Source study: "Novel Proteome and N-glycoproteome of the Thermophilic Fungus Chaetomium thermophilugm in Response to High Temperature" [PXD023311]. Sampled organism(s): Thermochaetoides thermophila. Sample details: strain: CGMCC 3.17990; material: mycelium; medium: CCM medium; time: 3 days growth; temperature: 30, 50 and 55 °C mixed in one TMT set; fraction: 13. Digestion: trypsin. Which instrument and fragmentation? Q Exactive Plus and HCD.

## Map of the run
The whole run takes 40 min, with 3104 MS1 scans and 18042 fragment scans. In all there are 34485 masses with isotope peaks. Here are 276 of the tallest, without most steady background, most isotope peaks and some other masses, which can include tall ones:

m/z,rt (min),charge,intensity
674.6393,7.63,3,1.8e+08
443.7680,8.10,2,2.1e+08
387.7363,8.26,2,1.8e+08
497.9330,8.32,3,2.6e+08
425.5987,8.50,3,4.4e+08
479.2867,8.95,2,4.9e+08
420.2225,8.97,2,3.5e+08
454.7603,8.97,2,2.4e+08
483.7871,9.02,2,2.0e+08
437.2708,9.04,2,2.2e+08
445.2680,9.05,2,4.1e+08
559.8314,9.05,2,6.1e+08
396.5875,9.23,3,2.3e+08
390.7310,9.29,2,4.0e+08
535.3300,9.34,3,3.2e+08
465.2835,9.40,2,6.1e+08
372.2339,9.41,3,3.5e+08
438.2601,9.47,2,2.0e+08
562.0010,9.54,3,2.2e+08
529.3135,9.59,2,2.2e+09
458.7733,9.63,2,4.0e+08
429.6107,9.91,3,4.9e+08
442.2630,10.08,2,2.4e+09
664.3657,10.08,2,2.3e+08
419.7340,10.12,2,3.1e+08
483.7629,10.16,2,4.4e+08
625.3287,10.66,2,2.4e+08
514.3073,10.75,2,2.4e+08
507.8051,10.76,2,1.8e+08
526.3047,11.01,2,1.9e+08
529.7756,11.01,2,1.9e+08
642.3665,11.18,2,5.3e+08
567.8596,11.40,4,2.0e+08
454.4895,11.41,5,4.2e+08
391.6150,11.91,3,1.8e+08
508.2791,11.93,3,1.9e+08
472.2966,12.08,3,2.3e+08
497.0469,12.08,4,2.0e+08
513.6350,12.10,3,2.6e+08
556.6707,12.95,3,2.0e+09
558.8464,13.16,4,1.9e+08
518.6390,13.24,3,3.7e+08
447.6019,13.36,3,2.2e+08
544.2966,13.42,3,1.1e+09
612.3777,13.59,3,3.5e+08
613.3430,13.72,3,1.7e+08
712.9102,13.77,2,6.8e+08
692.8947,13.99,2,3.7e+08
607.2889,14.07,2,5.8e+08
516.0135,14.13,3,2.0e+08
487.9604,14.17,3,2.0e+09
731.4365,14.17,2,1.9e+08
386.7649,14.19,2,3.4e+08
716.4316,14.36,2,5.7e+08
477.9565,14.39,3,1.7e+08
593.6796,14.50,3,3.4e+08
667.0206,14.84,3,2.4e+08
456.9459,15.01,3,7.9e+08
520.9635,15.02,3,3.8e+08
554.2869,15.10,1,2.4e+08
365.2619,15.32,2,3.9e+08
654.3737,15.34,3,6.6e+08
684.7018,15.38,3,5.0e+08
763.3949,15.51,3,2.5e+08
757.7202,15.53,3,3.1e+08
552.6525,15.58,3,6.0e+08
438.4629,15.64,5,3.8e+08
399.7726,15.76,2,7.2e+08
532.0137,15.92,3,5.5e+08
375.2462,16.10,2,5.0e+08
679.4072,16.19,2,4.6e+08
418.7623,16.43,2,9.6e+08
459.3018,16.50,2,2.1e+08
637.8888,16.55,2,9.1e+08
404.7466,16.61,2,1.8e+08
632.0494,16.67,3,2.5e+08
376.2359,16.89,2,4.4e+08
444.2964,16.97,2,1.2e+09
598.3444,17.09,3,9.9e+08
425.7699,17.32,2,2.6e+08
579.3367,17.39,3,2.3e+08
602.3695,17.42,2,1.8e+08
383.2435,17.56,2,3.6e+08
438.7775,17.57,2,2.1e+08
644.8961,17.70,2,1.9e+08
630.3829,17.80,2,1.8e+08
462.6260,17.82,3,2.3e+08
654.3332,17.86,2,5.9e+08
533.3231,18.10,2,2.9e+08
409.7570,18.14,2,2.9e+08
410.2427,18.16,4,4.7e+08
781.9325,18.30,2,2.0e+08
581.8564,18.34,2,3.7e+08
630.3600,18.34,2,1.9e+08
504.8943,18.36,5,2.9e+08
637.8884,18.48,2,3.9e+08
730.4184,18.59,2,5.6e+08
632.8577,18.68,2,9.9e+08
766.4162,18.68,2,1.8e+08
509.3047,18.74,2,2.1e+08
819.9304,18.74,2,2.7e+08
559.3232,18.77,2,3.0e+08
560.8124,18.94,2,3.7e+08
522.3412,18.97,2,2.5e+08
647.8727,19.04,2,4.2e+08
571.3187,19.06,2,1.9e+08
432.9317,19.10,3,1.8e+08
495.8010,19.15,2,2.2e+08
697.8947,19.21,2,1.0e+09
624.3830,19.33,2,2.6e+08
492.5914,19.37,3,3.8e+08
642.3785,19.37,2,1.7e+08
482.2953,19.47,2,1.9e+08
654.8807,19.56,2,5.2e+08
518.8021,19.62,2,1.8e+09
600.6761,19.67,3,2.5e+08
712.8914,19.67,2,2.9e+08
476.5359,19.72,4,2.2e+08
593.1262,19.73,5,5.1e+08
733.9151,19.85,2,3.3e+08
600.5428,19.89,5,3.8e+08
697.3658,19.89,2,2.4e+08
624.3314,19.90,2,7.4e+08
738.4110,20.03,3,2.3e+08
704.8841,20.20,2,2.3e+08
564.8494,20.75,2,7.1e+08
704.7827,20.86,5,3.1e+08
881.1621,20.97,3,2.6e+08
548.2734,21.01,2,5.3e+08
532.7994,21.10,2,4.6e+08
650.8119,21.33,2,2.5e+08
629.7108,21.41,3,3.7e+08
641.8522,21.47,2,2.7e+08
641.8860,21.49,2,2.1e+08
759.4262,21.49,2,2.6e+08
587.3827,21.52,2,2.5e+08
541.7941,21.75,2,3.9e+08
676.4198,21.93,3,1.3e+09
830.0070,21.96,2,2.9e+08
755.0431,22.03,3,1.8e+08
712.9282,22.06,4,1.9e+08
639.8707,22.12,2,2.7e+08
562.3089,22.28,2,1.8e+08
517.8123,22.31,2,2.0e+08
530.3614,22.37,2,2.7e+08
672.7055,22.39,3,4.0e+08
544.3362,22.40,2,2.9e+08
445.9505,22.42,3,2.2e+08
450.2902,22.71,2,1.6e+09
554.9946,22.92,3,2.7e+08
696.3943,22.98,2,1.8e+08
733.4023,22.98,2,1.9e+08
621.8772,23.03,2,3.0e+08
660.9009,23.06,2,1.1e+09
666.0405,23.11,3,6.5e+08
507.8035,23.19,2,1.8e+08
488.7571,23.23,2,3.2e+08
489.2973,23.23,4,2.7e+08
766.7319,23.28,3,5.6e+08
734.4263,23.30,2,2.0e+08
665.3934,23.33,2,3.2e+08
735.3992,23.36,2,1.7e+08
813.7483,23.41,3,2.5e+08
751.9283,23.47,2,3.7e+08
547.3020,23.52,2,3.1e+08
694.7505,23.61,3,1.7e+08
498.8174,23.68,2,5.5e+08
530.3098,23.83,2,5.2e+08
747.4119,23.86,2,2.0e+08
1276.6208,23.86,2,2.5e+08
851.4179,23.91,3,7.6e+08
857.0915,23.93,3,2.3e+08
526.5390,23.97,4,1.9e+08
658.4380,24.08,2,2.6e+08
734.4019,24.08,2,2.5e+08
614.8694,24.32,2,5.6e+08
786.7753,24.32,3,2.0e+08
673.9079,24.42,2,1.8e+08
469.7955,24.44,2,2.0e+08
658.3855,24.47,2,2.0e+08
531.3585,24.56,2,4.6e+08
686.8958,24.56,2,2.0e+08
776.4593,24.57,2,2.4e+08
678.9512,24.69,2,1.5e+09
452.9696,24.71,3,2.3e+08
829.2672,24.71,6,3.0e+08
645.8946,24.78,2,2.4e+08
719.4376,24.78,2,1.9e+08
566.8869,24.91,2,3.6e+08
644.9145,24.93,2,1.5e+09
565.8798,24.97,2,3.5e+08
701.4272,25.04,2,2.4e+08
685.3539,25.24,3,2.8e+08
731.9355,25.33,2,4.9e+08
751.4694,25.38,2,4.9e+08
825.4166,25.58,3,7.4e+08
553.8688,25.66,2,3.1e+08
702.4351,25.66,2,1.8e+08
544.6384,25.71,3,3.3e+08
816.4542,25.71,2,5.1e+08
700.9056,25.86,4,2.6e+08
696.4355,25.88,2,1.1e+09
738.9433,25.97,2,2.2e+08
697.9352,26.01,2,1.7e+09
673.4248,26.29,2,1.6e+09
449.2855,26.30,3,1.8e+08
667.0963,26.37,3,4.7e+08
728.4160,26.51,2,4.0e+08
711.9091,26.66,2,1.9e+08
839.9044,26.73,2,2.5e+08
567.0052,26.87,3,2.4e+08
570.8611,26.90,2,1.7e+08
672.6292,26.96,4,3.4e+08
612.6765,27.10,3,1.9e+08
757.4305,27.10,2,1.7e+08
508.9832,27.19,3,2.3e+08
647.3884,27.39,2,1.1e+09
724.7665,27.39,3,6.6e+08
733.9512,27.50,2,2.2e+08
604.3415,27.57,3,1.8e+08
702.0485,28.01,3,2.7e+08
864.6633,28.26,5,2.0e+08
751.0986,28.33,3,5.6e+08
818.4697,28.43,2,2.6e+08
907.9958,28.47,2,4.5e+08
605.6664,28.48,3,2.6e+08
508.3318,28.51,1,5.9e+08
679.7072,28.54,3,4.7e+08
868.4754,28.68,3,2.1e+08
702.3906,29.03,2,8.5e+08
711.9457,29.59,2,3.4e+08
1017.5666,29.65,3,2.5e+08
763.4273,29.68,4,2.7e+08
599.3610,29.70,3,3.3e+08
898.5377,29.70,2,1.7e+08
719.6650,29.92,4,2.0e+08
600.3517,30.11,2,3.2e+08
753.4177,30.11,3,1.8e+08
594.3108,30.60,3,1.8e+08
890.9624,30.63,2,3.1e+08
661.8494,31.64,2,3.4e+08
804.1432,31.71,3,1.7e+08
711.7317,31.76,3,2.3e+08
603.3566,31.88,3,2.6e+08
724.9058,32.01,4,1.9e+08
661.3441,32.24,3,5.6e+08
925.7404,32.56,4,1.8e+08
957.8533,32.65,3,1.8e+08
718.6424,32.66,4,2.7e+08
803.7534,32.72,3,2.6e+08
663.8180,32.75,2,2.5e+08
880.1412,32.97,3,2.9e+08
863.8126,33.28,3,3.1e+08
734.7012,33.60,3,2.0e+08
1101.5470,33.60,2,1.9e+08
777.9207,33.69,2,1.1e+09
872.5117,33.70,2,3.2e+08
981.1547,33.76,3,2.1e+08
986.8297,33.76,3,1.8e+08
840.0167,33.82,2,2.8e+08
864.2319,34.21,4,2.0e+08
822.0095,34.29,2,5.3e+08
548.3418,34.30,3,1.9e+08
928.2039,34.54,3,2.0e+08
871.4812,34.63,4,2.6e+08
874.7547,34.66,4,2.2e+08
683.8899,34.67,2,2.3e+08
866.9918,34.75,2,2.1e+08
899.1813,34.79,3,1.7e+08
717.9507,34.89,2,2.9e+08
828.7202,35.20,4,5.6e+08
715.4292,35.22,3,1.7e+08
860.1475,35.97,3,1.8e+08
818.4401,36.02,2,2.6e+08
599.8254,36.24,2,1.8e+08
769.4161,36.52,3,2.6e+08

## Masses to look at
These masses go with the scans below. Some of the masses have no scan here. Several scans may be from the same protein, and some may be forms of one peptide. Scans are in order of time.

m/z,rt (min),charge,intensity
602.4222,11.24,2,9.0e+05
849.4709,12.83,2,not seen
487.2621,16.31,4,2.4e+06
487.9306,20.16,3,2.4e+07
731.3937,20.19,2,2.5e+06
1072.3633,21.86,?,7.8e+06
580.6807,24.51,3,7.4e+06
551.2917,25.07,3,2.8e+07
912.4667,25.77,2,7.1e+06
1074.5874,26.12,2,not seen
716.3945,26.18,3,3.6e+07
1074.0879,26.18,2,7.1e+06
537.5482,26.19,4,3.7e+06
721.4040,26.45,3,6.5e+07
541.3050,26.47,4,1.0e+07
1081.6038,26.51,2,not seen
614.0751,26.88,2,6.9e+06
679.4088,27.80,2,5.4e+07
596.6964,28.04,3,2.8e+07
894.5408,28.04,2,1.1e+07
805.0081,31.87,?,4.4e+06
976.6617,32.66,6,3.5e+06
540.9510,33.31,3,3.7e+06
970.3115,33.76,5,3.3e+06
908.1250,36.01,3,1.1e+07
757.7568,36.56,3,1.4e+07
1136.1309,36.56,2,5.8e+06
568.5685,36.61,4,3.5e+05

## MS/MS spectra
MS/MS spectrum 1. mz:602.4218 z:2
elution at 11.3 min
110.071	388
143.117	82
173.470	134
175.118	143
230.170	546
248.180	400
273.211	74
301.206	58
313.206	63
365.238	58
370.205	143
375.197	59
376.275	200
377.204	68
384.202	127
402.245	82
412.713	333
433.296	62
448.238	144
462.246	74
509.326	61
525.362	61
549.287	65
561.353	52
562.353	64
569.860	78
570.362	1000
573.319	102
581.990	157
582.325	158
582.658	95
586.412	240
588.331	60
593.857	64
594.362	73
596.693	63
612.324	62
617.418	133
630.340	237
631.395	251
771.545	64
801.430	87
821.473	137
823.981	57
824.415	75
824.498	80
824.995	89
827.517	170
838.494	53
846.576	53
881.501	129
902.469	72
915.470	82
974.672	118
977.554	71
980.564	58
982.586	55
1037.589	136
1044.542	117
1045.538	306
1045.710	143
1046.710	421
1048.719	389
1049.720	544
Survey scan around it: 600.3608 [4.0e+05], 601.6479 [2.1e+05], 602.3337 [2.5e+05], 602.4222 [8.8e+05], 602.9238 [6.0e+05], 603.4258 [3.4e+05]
Interpretation: not identified
Several fragments fit a peptide of similar m/z: [TMT6plex]-AGSQVEGGLR [z=2] - y1 175.12, y4 402.25, b4 573.32, b6 801.43, y9 902.47, b8 915.47

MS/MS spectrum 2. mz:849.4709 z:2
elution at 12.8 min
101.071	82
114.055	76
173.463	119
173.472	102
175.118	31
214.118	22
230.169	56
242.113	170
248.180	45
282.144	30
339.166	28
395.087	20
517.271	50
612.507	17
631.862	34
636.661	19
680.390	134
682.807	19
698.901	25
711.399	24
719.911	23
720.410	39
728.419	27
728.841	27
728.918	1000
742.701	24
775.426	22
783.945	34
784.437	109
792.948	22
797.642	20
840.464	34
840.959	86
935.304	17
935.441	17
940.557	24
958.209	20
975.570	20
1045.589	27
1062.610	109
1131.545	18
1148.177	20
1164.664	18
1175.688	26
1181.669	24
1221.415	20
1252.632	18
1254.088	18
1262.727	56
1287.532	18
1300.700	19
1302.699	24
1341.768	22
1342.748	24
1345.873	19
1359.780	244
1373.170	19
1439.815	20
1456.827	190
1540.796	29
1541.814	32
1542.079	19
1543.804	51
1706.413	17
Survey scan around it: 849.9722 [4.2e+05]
Interpretation: [Acetyl]-AQPPSISTK[TMT6plex]PASSR (99%)
Source protein: Uncharacterized protein (CTHT_0062050, G0SE13, Chaetomium thermophilum)
Assignments:
ion	m/z
y12++	728.92
y11	1359.78
y12	1456.83
b2	242.11
y11++	680.39
y13-NH3++	784.44
y8	1062.61
prec-NH3++	840.96
imm(Q)	101.07
b1	114.06
y10	1262.73
intact tag	230.17
y5	517.27
y12-NH3++	720.41
y13-H2O++	783.95
prec-H2O++	840.46
y10++	631.86
y1	175.12
int. PPS	282.14
b3	339.17
y8-NH3	1045.59
y9	1175.69
b9	1181.67
y11-NH3	1342.75
y12-H2O++	719.91
a2	214.12
y13++	792.95
y11-H2O	1341.77
y7	975.57

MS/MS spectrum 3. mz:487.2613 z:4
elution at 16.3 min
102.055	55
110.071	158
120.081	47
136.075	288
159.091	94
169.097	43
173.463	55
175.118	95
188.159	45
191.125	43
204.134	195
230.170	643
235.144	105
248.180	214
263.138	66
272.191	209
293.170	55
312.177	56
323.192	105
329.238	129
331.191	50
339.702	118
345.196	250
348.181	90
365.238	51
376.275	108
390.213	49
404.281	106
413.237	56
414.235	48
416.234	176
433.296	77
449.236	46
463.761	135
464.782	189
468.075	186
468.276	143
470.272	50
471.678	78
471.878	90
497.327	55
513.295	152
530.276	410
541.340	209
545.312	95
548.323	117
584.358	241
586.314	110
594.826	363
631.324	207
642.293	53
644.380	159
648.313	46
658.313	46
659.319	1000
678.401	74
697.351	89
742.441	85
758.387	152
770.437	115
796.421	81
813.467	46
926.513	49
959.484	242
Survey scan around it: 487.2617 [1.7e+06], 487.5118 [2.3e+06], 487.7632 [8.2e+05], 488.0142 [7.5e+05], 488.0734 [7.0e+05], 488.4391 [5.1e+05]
Interpretation: no confident match

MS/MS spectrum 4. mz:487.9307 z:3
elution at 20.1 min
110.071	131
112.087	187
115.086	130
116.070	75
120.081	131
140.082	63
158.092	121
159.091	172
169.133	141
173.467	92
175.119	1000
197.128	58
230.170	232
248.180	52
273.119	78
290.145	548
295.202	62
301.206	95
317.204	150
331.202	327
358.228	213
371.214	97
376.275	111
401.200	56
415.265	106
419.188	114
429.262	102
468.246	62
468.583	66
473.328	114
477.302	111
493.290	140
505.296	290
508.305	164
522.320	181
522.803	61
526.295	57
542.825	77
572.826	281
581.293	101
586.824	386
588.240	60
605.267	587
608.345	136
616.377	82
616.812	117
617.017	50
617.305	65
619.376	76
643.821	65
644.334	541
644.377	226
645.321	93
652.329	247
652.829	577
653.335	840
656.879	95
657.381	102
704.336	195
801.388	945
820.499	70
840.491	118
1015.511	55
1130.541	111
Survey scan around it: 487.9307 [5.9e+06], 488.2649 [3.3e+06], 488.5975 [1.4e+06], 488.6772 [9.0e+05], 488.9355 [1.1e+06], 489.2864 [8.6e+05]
Interpretation: [TMT6plex]-AGFRPVWEDR (99%)
Source protein: Putative translation initiation factor (CTHT_0066060, G0SGE7, Chaetomium thermophilum)
Assignments:
ion	m/z
y1	175.12
y6	801.39
y4	605.27
y2	290.15
b9++	644.33
b8++	586.82
b4++	331.20
b3	505.30
intact tag	230.17
b2	358.23
y5	704.34
imm(R-NH3)	112.09
imm(W)	159.09
int. PV-CO	169.13
imm(F)	120.08
y1-NH3	158.09
b6-NH3	840.49
y3	419.19
a3	477.30
b6++	429.26
y9++	581.29
b5-NH3++	371.21
b1	301.21
y2-NH3	273.12
y4-NH3	588.24
int. PV	197.13
y6++	401.20

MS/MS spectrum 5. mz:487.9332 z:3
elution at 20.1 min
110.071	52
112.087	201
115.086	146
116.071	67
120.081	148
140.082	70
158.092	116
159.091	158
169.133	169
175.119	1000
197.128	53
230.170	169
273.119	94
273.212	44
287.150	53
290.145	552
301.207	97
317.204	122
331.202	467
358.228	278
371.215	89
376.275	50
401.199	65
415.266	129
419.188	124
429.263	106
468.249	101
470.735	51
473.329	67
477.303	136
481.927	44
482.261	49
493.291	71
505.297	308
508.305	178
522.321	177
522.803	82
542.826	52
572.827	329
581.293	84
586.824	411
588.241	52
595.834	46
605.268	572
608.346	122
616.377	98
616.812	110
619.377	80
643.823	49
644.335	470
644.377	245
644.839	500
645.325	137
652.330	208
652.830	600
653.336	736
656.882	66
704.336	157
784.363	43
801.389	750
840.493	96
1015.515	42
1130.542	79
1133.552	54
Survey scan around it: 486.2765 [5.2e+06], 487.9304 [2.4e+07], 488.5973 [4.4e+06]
The same precursor as scan 4 and at about the same time. Shared peaks include that scan's y1, y2, y3, y4, y5, y6, y6++ and y9++.
Interpretation: [TMT6plex]-AGFRPVWEDR (90%)
Source protein: Putative translation initiation factor (CTHT_0066060, G0SGE7, Chaetomium thermophilum)
Assignments:
ion	m/z
y1	175.12
y6	801.39
y4	605.27
y2	290.15
b9++ M+1	644.84
b9++	644.34
b4++	331.20
b8++	586.82
b3	505.30
b2	358.23
b4-NH3	644.38
imm(R-NH3)	112.09
int. PV-CO	169.13
intact tag	230.17
imm(W)	159.09
y5	704.34
imm(F)	120.08
a3	477.30
y3	419.19
y1-NH3	158.09
b6++	429.26
b1	301.21
b6-NH3	840.49
y2-NH3	273.12
b5-NH3++	371.22
y9++	581.29
y6++	401.20
int. PV	197.13
y4-NH3	588.24
y7-NH3++	470.74
prec-H2O+++ M+1	482.26
a1	273.21
prec-H2O+++	481.93
y6-NH3	784.36

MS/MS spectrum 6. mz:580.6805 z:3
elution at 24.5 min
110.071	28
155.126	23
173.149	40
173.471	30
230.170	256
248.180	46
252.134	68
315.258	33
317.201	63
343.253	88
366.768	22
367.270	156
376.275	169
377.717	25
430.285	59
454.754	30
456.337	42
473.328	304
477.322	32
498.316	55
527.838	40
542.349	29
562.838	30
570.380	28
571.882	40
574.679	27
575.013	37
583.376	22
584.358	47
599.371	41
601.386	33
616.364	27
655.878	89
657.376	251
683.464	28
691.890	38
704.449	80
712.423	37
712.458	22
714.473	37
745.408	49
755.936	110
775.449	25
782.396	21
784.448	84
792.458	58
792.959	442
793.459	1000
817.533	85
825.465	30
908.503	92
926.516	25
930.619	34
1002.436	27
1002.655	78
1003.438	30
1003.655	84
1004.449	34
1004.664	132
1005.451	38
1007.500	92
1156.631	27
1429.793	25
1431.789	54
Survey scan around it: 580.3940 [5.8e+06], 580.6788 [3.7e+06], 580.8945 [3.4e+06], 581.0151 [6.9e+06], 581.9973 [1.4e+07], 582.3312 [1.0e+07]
Interpretation: [TMT6plex]-SIWEFDK[TMT6plex]K[TMT6plex] (99%)
Source protein: Monooxygenase-like protein (CTHT_0026860, G0S6U0, Chaetomium thermophilum)
Assignments:
ion	m/z
intact tag	230.17
y1	376.28
y2++	367.27
b6	1007.50
y6++	655.88
b1	317.20
b2	430.29
y4++	498.32
b4	745.41
y7++	712.42
prec-H2O+++ M+1	575.01
y5++	562.84
prec-H2O+++	574.68
b3	616.36

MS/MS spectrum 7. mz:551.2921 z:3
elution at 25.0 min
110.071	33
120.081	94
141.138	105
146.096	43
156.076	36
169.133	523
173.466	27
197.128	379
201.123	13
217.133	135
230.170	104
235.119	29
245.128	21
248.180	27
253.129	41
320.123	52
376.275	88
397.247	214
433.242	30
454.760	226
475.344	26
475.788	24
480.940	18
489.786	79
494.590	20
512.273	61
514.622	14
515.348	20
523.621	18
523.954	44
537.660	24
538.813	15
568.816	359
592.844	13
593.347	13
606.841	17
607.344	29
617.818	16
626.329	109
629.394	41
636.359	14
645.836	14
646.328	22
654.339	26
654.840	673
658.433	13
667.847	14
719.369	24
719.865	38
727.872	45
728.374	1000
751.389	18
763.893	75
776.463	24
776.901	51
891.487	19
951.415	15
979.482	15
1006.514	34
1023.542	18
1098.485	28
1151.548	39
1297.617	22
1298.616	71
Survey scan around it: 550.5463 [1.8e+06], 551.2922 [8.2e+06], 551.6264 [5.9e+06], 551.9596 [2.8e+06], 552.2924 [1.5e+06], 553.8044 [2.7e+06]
Interpretation: unidentified

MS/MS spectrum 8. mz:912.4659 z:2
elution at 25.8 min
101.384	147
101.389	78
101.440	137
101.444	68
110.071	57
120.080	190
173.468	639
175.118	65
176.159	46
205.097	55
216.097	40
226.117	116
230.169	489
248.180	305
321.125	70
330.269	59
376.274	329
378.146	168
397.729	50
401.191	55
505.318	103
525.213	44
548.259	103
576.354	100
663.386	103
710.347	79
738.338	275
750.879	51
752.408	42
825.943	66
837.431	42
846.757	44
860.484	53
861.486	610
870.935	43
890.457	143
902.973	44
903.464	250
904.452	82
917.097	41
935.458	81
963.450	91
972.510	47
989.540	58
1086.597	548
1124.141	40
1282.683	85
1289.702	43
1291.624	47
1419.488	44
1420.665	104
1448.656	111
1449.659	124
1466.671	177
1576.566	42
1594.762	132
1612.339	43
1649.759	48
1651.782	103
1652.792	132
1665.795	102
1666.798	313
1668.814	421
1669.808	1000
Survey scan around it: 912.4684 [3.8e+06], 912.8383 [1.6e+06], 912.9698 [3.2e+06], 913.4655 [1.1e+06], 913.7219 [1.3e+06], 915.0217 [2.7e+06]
Interpretation: [Acetyl]-MFGFGRPQPTSAEK[TMT6plex] (99%)
Source protein: Mitochondrial import inner membrane translocase subunit (CTHT_0073580, G0SHW2, Chaetomium thermophilum)
Assignments:
ion	m/z
y6	861.49
y8	1086.60
intact tag	230.17
y1	376.27
b6	738.34
prec-H2O++	903.46
imm(F)	120.08
b3	378.15
b13 M+1	1449.66
b13	1448.66
a13	1420.67
y4	663.39
y2	505.32
y3	576.35
b8	963.45
y10-NH3	1282.68
a8	935.46
a6	710.35
b2	321.13
y13++	825.94
y7	989.54
y7-NH3	972.51
b4	525.21
y12++	752.41

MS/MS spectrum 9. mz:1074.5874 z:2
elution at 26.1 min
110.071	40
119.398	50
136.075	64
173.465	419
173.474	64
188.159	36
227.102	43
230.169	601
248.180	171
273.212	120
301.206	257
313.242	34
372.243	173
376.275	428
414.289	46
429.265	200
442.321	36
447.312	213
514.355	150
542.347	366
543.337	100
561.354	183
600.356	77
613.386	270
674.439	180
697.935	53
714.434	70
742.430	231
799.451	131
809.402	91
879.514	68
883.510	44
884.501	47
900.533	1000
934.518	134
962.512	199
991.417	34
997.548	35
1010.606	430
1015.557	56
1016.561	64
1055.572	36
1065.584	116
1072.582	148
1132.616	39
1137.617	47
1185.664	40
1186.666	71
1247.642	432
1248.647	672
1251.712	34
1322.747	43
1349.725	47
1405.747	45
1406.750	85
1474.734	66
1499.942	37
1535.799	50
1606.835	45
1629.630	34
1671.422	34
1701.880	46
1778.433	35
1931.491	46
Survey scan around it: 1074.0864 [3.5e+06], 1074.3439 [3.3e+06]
Interpretation: [TMT6plex]-AAGLAEGYLGDPELNAK[TMT6plex] selected as M+1 (99%)
Source protein: Alpha-aminoadipate reductase (CTHT_0055440, G0SC05, Chaetomium thermophilum)
Assignments:
ion	m/z
y6	900.53
b11 M+1	1248.65
intact tag	230.17
b11	1247.64
y1	376.28
b4	542.35
b5	613.39
b1	301.21
b6	742.43
y2	447.31
b3	429.27
b8	962.51
y3	561.35
y4	674.44
b2	372.24
a4	514.36
y8	1072.58
a8	934.52
b7	799.45
a1	273.21
prec-NH3++	1065.58
y11 M+1	1406.75
y9 M+1	1186.67
a6	714.43
y7 M+1	1016.56
imm(Y)	136.08
y7	1015.56
y14-NH3	1701.88
y11	1405.75
y6-NH3	883.51
int. PE	227.10
y9	1185.66
b10	1132.62
y7-H2O	997.55

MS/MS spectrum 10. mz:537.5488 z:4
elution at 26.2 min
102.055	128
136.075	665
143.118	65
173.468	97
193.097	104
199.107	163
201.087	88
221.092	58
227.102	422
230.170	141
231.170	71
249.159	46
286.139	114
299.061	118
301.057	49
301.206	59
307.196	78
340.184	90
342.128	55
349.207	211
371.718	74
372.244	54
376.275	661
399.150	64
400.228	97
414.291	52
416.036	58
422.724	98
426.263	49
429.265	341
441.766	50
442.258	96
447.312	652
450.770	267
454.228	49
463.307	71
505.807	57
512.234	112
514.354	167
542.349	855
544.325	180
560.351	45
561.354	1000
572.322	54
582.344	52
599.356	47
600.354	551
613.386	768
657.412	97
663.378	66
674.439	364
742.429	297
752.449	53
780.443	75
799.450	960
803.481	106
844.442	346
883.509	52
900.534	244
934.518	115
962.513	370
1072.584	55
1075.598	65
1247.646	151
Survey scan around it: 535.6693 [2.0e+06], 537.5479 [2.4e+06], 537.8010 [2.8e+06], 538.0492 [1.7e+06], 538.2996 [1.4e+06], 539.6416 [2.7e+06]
Interpretation: [TMT6plex]-AAGLAEGYLGDPELNAK[TMT6plex] (99%)
Source protein: Alpha-aminoadipate reductase (CTHT_0055440, G0SC05, Chaetomium thermophilum)
Assignments:
ion	m/z
y3	561.35
b7	799.45
b4	542.35
b5	613.39
imm(Y)	136.08
y1	376.28
y2	447.31
int. PE	227.10
b8	962.51
y4	674.44
b3	429.27
b6	742.43
y6++	450.77
y6	900.53
y3-NH3	544.33
a4	514.35
int. PE-CO	199.11
b11	1247.65
intact tag	230.17
imm(E)	102.06
a8	934.52
int. LGD	286.14
y5	803.48
int. GY-CO	193.10
y4-NH3	657.41
y6-NH3++	442.26
int. PEL	340.18
int. AE	201.09
b9	1075.60
int. GDPE	399.15
b1	301.21
int. GY	221.09
int. DPE	342.13
y8	1072.58
b2	372.24
y6-NH3	883.51
y6-H2O++	441.77
int. PELN	454.23

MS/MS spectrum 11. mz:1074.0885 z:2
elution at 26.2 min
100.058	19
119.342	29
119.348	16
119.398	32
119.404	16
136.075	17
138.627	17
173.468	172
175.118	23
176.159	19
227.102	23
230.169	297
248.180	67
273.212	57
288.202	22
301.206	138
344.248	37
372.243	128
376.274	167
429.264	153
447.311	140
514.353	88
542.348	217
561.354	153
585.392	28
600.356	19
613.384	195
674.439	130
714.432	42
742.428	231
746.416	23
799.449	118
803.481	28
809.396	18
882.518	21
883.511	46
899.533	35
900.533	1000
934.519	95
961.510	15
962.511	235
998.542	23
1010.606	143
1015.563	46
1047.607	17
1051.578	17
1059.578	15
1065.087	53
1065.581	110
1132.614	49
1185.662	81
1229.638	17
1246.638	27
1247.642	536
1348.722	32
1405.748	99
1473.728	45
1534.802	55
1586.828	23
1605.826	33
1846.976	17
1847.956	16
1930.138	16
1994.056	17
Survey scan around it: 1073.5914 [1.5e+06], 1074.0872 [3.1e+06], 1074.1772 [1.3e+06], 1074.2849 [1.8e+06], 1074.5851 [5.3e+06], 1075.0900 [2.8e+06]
The same neutral mass as scan 10, at another charge and at about the same time. Shared peaks include scan 10's b8, b11, y1, y2, y3, y4, y5 and y6.
Interpretation: [TMT6plex]-AAGLAEGYLGDPELNAK[TMT6plex] (99%)
Source protein: Alpha-aminoadipate reductase (CTHT_0055440, G0SC05, Chaetomium thermophilum)
Assignments:
ion	m/z
y6	900.53
b11	1247.64
intact tag	230.17
b8	962.51
b6	742.43
b4	542.35
b5	613.38
y1	376.27
b3	429.26
y3	561.35
y2	447.31
b1	301.21
y4	674.44
b2	372.24
b7	799.45
prec-NH3++	1065.58
y11	1405.75
a8	934.52
a4	514.35
y9	1185.66
a1	273.21
y12	1534.80
prec-H2O++	1065.09
b10	1132.61
y7	1015.56
y6-NH3	883.51
b13	1473.73
a6	714.43
a2	344.25
y13	1605.83
y10	1348.72
a5	585.39
y5	803.48
b14	1586.83
int. PE	227.10
y6-H2O	882.52
imm(Y)	136.08
y16	1846.98
b11-H2O	1229.64

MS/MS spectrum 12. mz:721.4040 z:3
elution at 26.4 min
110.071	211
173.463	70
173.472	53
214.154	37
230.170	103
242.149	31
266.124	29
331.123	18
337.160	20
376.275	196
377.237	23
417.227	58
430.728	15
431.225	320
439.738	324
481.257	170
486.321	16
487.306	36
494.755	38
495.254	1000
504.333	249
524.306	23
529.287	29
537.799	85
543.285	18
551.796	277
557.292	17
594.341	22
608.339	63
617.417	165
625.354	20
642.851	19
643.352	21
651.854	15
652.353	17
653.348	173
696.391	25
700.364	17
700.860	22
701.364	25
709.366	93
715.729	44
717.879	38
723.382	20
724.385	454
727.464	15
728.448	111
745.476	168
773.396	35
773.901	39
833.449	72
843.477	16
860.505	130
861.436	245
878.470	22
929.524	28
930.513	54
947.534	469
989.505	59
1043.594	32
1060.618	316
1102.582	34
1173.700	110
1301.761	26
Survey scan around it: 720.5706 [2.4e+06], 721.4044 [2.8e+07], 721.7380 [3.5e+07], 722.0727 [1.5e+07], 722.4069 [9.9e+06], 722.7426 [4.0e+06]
Interpretation: [TMT6plex]-FFEAHQIISDQLQK[TMT6plex] (99%)
Source protein: Mitochondrial import inner membrane translocase subunit (CTHT_0073580, G0SHW2, Chaetomium thermophilum)
Assignments:
ion	m/z
b6++	495.25
y6	947.53
b4	724.39
b5++	431.23
y7	1060.62
b7++	551.80
y2	504.33
b5	861.44
imm(H)	110.07
y1	376.28
b3	653.35
y4	745.48
y3	617.42
y5	860.51
y4-NH3	728.45
y8	1173.70
intact tag	230.17
b10++	709.37
a5	833.45
b8++	608.34
b6	989.51
y6-NH3	930.51
prec-NH3+++	715.73
b11++ M+1	773.90
int. QI-CO	214.15
y2-NH3	487.31
b11++	773.40
b7	1102.58
y7-NH3	1043.59
int. QI	242.15
int. HQ	266.12
y6-H2O	929.52
y9	1301.76
a4	696.39
b10-NH3++ M+1	701.36
b2	524.31
b1	377.24
b10-NH3++	700.86
b9-H2O++ M+1	643.35
int. AHQ	337.16
a3	625.35
b9-H2O++	642.85
b7-NH3++	543.29
int. SDQ	331.12
b9++ M+1	652.35
b10-H2O++	700.36
y5-NH3	843.48
y2-H2O	486.32
b9++	651.85
y4-H2O	727.46

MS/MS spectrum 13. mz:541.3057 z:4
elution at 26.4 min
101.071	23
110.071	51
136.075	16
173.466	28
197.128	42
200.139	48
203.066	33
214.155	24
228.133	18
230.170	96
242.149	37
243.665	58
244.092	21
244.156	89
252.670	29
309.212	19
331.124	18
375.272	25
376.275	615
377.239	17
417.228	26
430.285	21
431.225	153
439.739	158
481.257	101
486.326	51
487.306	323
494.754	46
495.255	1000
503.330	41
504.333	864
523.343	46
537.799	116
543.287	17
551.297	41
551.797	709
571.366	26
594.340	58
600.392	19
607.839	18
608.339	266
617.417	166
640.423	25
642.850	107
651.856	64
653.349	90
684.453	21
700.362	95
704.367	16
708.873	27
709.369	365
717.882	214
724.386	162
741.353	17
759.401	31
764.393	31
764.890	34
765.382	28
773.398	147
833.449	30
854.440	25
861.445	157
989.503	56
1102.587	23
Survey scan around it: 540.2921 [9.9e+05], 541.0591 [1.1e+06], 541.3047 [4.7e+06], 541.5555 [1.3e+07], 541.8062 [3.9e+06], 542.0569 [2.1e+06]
Same neutral mass as scan 12, at another charge and at about the same time. Shared peaks include that scan's b7++, b8++, b9++, b10++, b11++, y1, y2 and y3.
Interpretation: [TMT6plex]-FFEAHQIISDQLQK[TMT6plex] (99%)
Source protein: Mitochondrial import inner membrane translocase subunit (CTHT_0073580, G0SHW2, Chaetomium thermophilum)
Assignments:
ion	m/z
b6++	495.26
y2	504.33
b7++	551.80
y1	376.28
b10++	709.37
y2-NH3	487.31
b8++	608.34
y3	617.42
b4	724.39
b5	861.45
b5++	431.23
b11++	773.40
b9-H2O++	642.85
intact tag	230.17
b10-H2O++	700.36
b3	653.35
y2-NH3++	244.16
b9++	651.86
b6	989.50
y2-H2O	486.33
imm(H)	110.07
int. QI	242.15
b11-NH3++	764.89
int. SD	203.07
b11-H2O++	764.39
a5	833.45
y2++	252.67
int. QI-CO	214.16
imm(Q)	101.07
b7	1102.59
int. DQ	244.09
y3-NH3	600.39
y3++	309.21
int. SDQ	331.12
b7-NH3++	543.29
b1	377.24

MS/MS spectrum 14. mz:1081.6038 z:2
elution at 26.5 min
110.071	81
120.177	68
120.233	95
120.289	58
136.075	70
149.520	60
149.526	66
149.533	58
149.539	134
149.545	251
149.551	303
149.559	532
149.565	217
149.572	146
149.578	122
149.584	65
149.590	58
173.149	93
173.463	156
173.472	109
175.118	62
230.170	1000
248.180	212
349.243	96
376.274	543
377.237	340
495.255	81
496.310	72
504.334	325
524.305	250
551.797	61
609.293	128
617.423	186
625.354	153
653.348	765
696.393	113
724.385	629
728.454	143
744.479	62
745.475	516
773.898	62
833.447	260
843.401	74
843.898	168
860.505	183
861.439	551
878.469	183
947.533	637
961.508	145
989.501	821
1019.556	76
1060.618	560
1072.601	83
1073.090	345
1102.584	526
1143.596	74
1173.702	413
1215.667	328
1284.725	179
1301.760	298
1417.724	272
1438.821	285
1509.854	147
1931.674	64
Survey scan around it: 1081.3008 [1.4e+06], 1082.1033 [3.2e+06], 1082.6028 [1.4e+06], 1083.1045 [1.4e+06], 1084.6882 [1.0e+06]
The same neutral mass as scan 13, in a different charge state and at about the same time. Shared peaks include that scan's b4, b5, b6, b7, b7++, y1, y2 and y3.
Interpretation: [TMT6plex]-FFEAHQIISDQLQK[TMT6plex] (99%)
Source protein: Mitochondrial import inner membrane translocase subunit (CTHT_0073580, G0SHW2, Chaetomium thermophilum)
Assignments:
ion	m/z
intact tag	230.17
b6	989.50
b3	653.35
y6	947.53
b4	724.39
y7	1060.62
b5	861.44
y1	376.27
b7	1102.58
y4	745.48
y8	1173.70
prec-NH3++	1073.09
b1	377.24
b8	1215.67
y2	504.33
y9	1301.76
y10	1438.82
b10	1417.72
a5	833.45
b2	524.31
y3	617.42
y5	860.51
y9-NH3	1284.73
a3	625.35
y11	1509.85
a6	961.51
y4-NH3	728.45
a4	696.39
a1	349.24
prec-H2O++	1072.60
imm(H)	110.07
a2	496.31
b7++	551.80

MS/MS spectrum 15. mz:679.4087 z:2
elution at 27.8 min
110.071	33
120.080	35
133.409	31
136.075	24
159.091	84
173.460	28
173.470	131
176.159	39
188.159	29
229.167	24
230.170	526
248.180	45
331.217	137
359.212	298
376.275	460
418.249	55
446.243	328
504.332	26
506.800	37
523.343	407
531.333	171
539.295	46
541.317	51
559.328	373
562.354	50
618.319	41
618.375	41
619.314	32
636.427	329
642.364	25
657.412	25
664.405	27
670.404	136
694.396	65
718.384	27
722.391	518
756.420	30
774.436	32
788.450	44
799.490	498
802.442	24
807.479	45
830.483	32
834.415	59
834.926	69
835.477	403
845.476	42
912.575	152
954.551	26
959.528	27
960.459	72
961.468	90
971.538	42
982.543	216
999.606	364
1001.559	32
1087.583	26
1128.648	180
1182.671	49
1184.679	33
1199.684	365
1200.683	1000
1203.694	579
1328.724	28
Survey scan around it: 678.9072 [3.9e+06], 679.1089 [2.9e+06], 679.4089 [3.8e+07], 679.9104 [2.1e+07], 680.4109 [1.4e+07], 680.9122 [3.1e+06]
Interpretation: [TMT6plex]-ESIYLFK[TMT6plex] (99%)
Source protein: Putative translation initiation factor (CTHT_0066060, G0SGE7, Chaetomium thermophilum)
Assignments:
ion	m/z
intact tag	230.17
b4	722.39
y4	799.49
y1	376.28
y2	523.34
b5	835.48
b3	559.33
y6	999.61
y3	636.43
b2	446.24
b1	359.21
b6	982.54
a3	531.33
y5	912.58
a1	331.22
prec-H2O++	670.40
a4	694.40
a2	418.25
b3-H2O	541.32
a5	807.48
imm(F)	120.08
a6	954.55
imm(Y)	136.08

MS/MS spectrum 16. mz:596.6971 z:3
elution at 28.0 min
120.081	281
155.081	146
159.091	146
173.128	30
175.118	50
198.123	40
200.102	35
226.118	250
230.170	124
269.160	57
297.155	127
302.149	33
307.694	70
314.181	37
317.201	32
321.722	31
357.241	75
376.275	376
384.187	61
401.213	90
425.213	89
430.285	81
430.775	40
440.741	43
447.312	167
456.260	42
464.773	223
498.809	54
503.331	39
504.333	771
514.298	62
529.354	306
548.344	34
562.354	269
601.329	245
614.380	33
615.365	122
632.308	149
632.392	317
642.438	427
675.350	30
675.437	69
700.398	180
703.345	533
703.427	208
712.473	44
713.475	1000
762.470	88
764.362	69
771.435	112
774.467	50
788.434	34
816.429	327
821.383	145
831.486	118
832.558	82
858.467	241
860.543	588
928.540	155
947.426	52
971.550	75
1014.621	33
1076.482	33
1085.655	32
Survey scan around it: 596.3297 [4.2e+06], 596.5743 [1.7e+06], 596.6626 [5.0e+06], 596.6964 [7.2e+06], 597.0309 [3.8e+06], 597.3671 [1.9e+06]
Interpretation: [TMT6plex]-SLVIAFPGAAQGAK[TMT6plex] (99%)
Source protein: Cytochrome b-c1 complex subunit 2, mitochondrial (CTHT_0007240, G0RYM7, Chaetomium thermophilum)
Assignments:
ion	m/z
b5	713.48
y3	504.33
b6	860.54
b4	642.44
y1	376.28
y4	632.39
b3	529.35
imm(F)	120.08
int. PGA	226.12
y8++	464.77
y5	703.43
y2	447.31
y8	928.54
int. PG	155.08
int. PGAA	297.16
intact tag	230.17
y4-NH3	615.37
y7	831.49
int. PGAAQ	425.21
b2	430.29
y6	774.47
y8-NH3++	456.26
int. AQ	200.10
b8	1014.62
y4-H2O	614.38
int. FPG	302.15
b1	317.20
b9	1085.66

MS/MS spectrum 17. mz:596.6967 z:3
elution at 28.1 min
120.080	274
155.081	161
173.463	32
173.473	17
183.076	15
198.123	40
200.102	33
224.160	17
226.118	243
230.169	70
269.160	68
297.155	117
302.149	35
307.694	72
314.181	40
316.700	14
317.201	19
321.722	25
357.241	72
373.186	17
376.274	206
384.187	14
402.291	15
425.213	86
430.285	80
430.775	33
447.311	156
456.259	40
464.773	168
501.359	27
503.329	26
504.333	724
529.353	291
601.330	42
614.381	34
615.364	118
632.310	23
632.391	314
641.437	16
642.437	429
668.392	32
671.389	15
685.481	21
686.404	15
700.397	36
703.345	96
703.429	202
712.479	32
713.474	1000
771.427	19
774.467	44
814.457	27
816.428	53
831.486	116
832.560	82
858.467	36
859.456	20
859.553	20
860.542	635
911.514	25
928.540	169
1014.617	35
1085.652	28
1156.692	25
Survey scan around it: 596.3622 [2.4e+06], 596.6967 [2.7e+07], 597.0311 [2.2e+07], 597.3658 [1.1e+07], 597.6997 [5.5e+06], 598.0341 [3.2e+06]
The same precursor as scan 16 and at about the same time. Shared peaks include that scan's y2, y3, y4, y5, y6, y7, y8 and y8++.
Interpretation: [TMT6plex]-SLVIAFPGAAQGAK[TMT6plex] (99%)
Source protein: Cytochrome b-c1 complex subunit 2, mitochondrial (CTHT_0007240, G0RYM7, Chaetomium thermophilum)
Assignments:
ion	m/z
b5	713.47
y3	504.33
b6	860.54
b4	642.44
y4	632.39
b3	529.35
imm(F)	120.08
int. PGA	226.12
y1	376.27
y5	703.43
y8	928.54
y8++	464.77
int. PG	155.08
y2	447.31
y4-NH3	615.36
int. PGAA	297.16
y7	831.49
int. PGAAQ	425.21
b2	430.29
intact tag	230.17
y6	774.47
y8-NH3++	456.26
b8	1014.62
int. FPG	302.15
y4-H2O	614.38
int. AQ	200.10
b9	1085.65
a3	501.36
y7-NH3	814.46
b10	1156.69
y8-NH3	911.51
a5	685.48
b1	317.20
y2++	224.16
int. AFPG	373.19
y12-NH3++	671.39
a2	402.29
y5-NH3	686.40
y4++	316.70

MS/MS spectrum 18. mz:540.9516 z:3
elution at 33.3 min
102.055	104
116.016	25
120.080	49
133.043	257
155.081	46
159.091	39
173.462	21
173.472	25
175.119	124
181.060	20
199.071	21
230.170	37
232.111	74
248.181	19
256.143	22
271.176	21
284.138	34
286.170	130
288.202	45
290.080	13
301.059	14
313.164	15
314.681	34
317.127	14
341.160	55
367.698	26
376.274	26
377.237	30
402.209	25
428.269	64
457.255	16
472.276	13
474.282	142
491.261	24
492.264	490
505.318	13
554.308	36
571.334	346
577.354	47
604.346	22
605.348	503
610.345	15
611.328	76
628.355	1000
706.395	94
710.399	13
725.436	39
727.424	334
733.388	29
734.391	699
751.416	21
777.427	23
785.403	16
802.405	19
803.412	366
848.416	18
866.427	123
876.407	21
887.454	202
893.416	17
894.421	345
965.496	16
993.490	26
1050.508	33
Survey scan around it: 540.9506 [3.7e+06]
Interpretation: [TMT6plex]-FDLEC[Carbamidomethyl]VGPWLR (99%)
Source protein: Ring finger-like protein (CTHT_0041320, G0SA81, Chaetomium thermophilum)
Assignments:
ion	m/z
y5	628.36
b4	734.39
b3	605.35
b2	492.26
y4	571.33
b5	894.42
y6	727.42
imm(C(cam))	133.04
y7	887.45
y3	474.28
y4++	286.17
y1	175.12
a5	866.43
imm(E)	102.06
a4	706.40
y5-NH3	611.33
int. GPW	341.16
imm(F)	120.08
a3	577.35
int. GP	155.08
y2	288.20
imm(W)	159.09
intact tag	230.17
y4-NH3	554.31
y5++	314.68
int. PW	284.14
b7	1050.51
b1	377.24
b6	993.49
int. PW-CO	256.14
y2-NH3	271.18
b5-H2O	876.41
a6	965.50
y3-NH3	457.26
int. C[Carbamidomethyl]VG	317.13
int. EC[Carbamidomethyl]	290.08
y6-NH3	710.40

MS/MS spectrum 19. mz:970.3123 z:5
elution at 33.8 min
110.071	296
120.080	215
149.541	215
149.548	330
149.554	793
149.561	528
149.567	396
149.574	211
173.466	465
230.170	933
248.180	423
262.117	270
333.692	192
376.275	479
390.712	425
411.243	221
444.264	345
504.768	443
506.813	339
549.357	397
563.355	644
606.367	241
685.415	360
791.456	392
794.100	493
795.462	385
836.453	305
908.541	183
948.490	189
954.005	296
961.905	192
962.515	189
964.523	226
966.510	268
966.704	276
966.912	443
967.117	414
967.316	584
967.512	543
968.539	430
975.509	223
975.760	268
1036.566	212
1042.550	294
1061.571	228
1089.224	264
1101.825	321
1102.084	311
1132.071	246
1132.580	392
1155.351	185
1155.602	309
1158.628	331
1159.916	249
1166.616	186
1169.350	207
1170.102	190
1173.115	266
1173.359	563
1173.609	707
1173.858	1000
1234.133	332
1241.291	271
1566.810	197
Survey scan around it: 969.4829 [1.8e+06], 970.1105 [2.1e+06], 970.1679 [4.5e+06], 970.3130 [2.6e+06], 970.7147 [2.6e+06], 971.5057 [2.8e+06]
Interpretation: [TMT6plex]-VDK[TMT6plex]PNLPFPDVAERVEDASEEDLK[TMT6plex]NWESLTETEK[TMT6plex] selected as M+1 (90%)
Source protein: Alpha-aminoadipate reductase (CTHT_0055440, G0SC05, Chaetomium thermophilum)
Assignments:
ion	m/z
intact tag	230.17
b6++	563.36
prec-NH3^5 M+3	967.32
b17+++	794.10
y1	376.28
prec-NH3^5 M+1	966.91
y12++	968.54
prec-NH3^5 M+2	967.12
b10++	791.46
b8++	685.42
b2	444.26
b5++	506.81
y17++	1234.13
y5	836.45
prec-NH3^5	966.70
y28+++	1241.29
prec-H2O^5	966.51
y24+++	1089.22
y26+++	1159.92
y3	606.37
imm(F)	120.08
y7	1036.57

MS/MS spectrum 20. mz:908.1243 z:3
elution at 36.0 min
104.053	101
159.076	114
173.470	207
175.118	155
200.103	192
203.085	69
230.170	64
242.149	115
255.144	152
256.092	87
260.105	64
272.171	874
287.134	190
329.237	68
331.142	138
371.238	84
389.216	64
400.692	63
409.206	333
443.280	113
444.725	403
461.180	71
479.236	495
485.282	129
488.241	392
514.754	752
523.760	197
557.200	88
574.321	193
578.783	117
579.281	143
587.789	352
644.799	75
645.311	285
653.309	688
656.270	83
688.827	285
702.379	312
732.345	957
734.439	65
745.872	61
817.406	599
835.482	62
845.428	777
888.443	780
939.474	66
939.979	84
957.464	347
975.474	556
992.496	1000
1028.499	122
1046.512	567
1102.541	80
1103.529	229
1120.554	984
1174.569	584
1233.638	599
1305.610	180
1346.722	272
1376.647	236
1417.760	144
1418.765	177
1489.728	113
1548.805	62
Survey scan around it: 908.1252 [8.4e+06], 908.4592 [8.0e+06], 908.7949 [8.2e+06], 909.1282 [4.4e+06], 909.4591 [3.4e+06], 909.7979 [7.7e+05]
Interpretation: [TMT6plex]-VNMQDASAQMALLQFISC[Carbamidomethyl]NVPR (99%)
Source protein: Aconitate hydratase, mitochondrial (CTHT_0062780, G0SE79, Chaetomium thermophilum)
Assignments:
ion	m/z
y8	992.50
y9	1120.55
y6	732.35
y2	272.17
b6	888.44
y7	845.43
b5	817.41
y10	1233.64
b9	1174.57
b8	1046.51
b7	975.47
y8-NH3++	488.24
b7-H2O	957.46
b4	702.38
y5	645.31
y11	1346.72
b11	1376.65
y9-NH3	1103.53
b3	574.32
int. AQ	200.10
int. SAQ	287.13
b10	1305.61
y12 M+1	1418.77
y1	175.12
y2-NH3	255.14
y12	1417.76
int. AQM	331.14
y4	485.28
b8-H2O	1028.50
int. LQ	242.15
int. AS	159.08
b12	1489.73
b2	443.28
imm(M)	104.05
y3	371.24
y9-H2O	1102.54
int. SC[Carbamidomethyl]NV	461.18
int. MA	203.09
b1	329.24
int. MQ	260.11
int. LQF	389.22
intact tag	230.17
y13	1548.81

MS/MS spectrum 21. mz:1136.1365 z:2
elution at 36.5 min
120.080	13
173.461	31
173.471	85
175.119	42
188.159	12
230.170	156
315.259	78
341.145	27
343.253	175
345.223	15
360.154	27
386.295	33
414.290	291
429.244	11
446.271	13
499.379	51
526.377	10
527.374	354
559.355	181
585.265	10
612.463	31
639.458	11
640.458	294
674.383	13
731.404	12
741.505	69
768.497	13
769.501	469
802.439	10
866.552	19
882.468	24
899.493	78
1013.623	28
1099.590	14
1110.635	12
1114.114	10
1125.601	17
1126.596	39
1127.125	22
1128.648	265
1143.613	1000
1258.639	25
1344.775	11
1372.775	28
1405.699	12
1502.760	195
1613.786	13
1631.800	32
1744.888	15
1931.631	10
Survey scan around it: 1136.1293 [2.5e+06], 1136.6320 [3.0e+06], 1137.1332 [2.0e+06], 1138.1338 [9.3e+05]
Interpretation: [TMT6plex]-LALLEPFDPFPAGDLTGLR (90%)
Source protein: Aconitate hydratase, mitochondrial (CTHT_0062780, G0SE79, Chaetomium thermophilum)
Assignments:
ion	m/z
y11	1143.61
b5	769.50
b3	527.37
b4	640.46
b2	414.29
b8	1128.65
y14	1502.76
y5	559.36
b1	343.25
intact tag	230.17
y9	899.49
a1	315.26
a5	741.51
a3	499.38
y1	175.12
y11-NH3	1126.60
a2	386.30
y15	1631.80
a4	612.46
b10	1372.78
b7	1013.62
int. PAGD	341.15
int. PFD	360.15
y12	1258.64
y9-NH3	882.47
prec-H2O++	1127.13
b6	866.55
y11-H2O	1125.60
y3	345.22
y16	1744.89
y6	674.38
y15-H2O	1613.79
y4	446.27
imm(F)	120.08
y13	1405.70
b8-H2O	1110.64
y7	731.40
y4-NH3	429.24
a10	1344.78
int. PFPAGD	585.27
y8	802.44

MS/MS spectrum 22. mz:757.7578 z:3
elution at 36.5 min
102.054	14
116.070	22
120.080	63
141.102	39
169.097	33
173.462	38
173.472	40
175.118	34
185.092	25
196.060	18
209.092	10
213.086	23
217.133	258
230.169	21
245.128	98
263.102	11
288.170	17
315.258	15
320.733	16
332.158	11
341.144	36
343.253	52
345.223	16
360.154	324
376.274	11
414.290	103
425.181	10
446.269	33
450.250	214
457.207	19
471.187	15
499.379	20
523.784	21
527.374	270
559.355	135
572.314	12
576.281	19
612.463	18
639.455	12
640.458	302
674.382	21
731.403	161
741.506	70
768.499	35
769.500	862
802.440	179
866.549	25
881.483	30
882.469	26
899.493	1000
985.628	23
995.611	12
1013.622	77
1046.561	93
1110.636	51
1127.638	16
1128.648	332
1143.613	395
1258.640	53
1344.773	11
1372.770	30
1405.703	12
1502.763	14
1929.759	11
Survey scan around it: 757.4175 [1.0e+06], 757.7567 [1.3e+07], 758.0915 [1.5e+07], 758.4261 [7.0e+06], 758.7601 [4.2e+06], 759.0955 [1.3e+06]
Same neutral mass as scan 21, in a different charge state and at about the same time. Recurring here: scan 21's y6, y7, y8, y9, y11, y12, y13 and y14.
Interpretation: [TMT6plex]-LALLEPFDPFPAGDLTGLR (99%)
Source protein: Aconitate hydratase, mitochondrial (CTHT_0062780, G0SE79, Chaetomium thermophilum)
Assignments:
ion	m/z
y9	899.49
b5	769.50
y11	1143.61
b8	1128.65
int. PFD	360.15
b4	640.46
b3	527.37
int. PF-CO	217.13
y9++	450.25
y8	802.44
y7	731.40
y5	559.36
b2	414.29
int. PF	245.13
y10	1046.56
b7	1013.62
a5	741.51
imm(F)	120.08
y12	1258.64
b1	343.25
b8-H2O	1110.64
int. PA-CO	141.10
int. PAGD	341.14
y1	175.12
y4	446.27
int. PA	169.10
b10	1372.77
y9-H2O	881.48
y9-NH3	882.47
int. DP-CO	185.09
b6	866.55
a7	985.63
int. DP	213.09
y10++	523.78
intact tag	230.17
y6	674.38
a3	499.38
int. PFDP	457.21
a4	612.46
y3	345.22
a1	315.26
imm(E)	102.05
y14	1502.76
y13	1405.70
y11++	572.31
b7-H2O	995.61
a10	1344.77
int. FD	263.10

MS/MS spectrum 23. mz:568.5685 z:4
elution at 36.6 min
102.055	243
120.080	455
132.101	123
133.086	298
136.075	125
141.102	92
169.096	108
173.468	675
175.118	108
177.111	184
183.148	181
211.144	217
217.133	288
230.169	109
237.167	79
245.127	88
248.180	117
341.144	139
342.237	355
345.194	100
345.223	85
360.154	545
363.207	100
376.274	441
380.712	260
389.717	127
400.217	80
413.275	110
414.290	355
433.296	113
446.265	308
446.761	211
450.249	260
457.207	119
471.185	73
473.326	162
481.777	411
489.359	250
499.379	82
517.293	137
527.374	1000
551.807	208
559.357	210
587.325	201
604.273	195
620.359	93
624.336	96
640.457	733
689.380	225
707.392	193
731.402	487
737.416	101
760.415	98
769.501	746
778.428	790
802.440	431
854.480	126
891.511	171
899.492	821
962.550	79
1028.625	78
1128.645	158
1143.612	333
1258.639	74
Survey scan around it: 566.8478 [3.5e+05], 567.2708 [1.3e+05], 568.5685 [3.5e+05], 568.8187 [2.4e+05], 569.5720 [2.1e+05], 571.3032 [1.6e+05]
The same neutral mass as scan 22, in a different charge state and at about the same time. Shared peaks include scan 22's y3, y5, y7, y8, y9, y9++, y11 and y12.
Interpretation: [TMT6plex]-LALLEPFDPFPAGDLTGLR (99%)
Source protein: Aconitate hydratase, mitochondrial (CTHT_0062780, G0SE79, Chaetomium thermophilum)
Assignments:
ion	m/z
b3	527.37
y9	899.49
b5	769.50
b4	640.46
int. PFD	360.15
y7	731.40
imm(F)	120.08
y8	802.44
b2	414.29
y11	1143.61
int. PF-CO	217.13
y9++	450.25
imm(E)	102.06
y5	559.36
int. PFDPF	604.27
b8	1128.65
int. PAGD	341.14
int. PFDP	457.21
intact tag	230.17
y1	175.12
int. PA	169.10
int. PA-CO	141.10
int. PF	245.13
y3	345.22
a3	499.38
y12	1258.64

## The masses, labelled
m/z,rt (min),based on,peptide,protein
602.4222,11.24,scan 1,not assigned,-
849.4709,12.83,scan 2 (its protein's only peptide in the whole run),[Acetyl]-AQPPSISTK[TMT6plex]PASSR,Uncharacterized protein (G0SE13) (rests on one peptide)
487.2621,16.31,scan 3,not assigned,-
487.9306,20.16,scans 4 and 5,[TMT6plex]-AGFRPVWEDR,Putative translation initiation factor (G0SGE7)
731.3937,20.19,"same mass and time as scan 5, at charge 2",[TMT6plex]-AGFRPVWEDR,Putative translation initiation factor (G0SGE7)
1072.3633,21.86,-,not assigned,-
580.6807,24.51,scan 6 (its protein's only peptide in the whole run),[TMT6plex]-SIWEFDK[TMT6plex]K[TMT6plex],Monooxygenase-like protein (G0S6U0) (rests on one peptide)
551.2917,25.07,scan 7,not assigned,-
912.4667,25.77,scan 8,[Acetyl]-MFGFGRPQPTSAEK[TMT6plex],Mitochondrial import inner membrane translocase subunit (G0SHW2)
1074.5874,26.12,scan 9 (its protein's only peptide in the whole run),[TMT6plex]-AAGLAEGYLGDPELNAK[TMT6plex] selected as M+1,Alpha-aminoadipate reductase (G0SC05) (rests on one peptide)
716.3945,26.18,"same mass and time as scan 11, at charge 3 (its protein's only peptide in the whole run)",[TMT6plex]-AAGLAEGYLGDPELNAK[TMT6plex],Alpha-aminoadipate reductase (G0SC05) (rests on one peptide)
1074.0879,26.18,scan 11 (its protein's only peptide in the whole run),[TMT6plex]-AAGLAEGYLGDPELNAK[TMT6plex],Alpha-aminoadipate reductase (G0SC05) (rests on one peptide)
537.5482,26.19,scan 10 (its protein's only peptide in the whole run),[TMT6plex]-AAGLAEGYLGDPELNAK[TMT6plex],Alpha-aminoadipate reductase (G0SC05) (rests on one peptide)
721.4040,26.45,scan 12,[TMT6plex]-FFEAHQIISDQLQK[TMT6plex],Mitochondrial import inner membrane translocase subunit (G0SHW2)
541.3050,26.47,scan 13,[TMT6plex]-FFEAHQIISDQLQK[TMT6plex],Mitochondrial import inner membrane translocase subunit (G0SHW2)
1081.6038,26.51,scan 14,[TMT6plex]-FFEAHQIISDQLQK[TMT6plex],Mitochondrial import inner membrane translocase subunit (G0SHW2)
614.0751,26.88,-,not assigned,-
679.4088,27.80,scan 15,[TMT6plex]-ESIYLFK[TMT6plex],Putative translation initiation factor (G0SGE7)
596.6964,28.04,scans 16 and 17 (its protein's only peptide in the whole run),[TMT6plex]-SLVIAFPGAAQGAK[TMT6plex],"Cytochrome b-c1 complex subunit 2, mitochondrial (G0RYM7) (rests on one peptide)"
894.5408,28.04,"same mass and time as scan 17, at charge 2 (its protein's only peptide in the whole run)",[TMT6plex]-SLVIAFPGAAQGAK[TMT6plex],"Cytochrome b-c1 complex subunit 2, mitochondrial (G0RYM7) (rests on one peptide)"
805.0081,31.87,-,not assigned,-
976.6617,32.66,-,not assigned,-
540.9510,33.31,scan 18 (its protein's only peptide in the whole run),[TMT6plex]-FDLEC[Carbamidomethyl]VGPWLR,Ring finger-like protein (G0SA81) (rests on one peptide)
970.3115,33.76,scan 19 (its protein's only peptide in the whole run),[TMT6plex]-VDK[TMT6plex]PNLPFPDVAERVEDASEEDLK[TMT6plex]NWESLTETEK[TMT6plex] selected as M+1,Alpha-aminoadipate reductase (G0SC05) (rests on one peptide)
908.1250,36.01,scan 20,[TMT6plex]-VNMQDASAQMALLQFISC[Carbamidomethyl]NVPR,"Aconitate hydratase, mitochondrial (G0SE79)"
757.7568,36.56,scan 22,[TMT6plex]-LALLEPFDPFPAGDLTGLR,"Aconitate hydratase, mitochondrial (G0SE79)"
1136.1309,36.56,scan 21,[TMT6plex]-LALLEPFDPFPAGDLTGLR,"Aconitate hydratase, mitochondrial (G0SE79)"
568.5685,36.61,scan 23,[TMT6plex]-LALLEPFDPFPAGDLTGLR,"Aconitate hydratase, mitochondrial (G0SE79)"

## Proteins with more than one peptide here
- Scans 4, 5 and 15: 2 peptides of Putative translation initiation factor (CTHT_0066060, G0SGE7, Chaetomium thermophilum). These scans cover residues 119-135 of its 291 residues.
- Scans 8, 12, 13 and 14: 2 peptides of Mitochondrial import inner membrane translocase subunit (CTHT_0073580, G0SHW2, Chaetomium thermophilum). These scans cover residues 1-14 and 65-78 of its 89 residues.
- Scans 9, 10, 11 and 19: 2 peptides of Alpha-aminoadipate reductase (CTHT_0055440, G0SC05, Chaetomium thermophilum). These scans cover residues 409-425 and 604-637 of its 1176 residues.
- Scans 20, 21, 22 and 23: 2 peptides of Aconitate hydratase, mitochondrial (CTHT_0062780, G0SE79, Chaetomium thermophilum). These scans cover residues 106-127 and 589-607 of its 812 residues.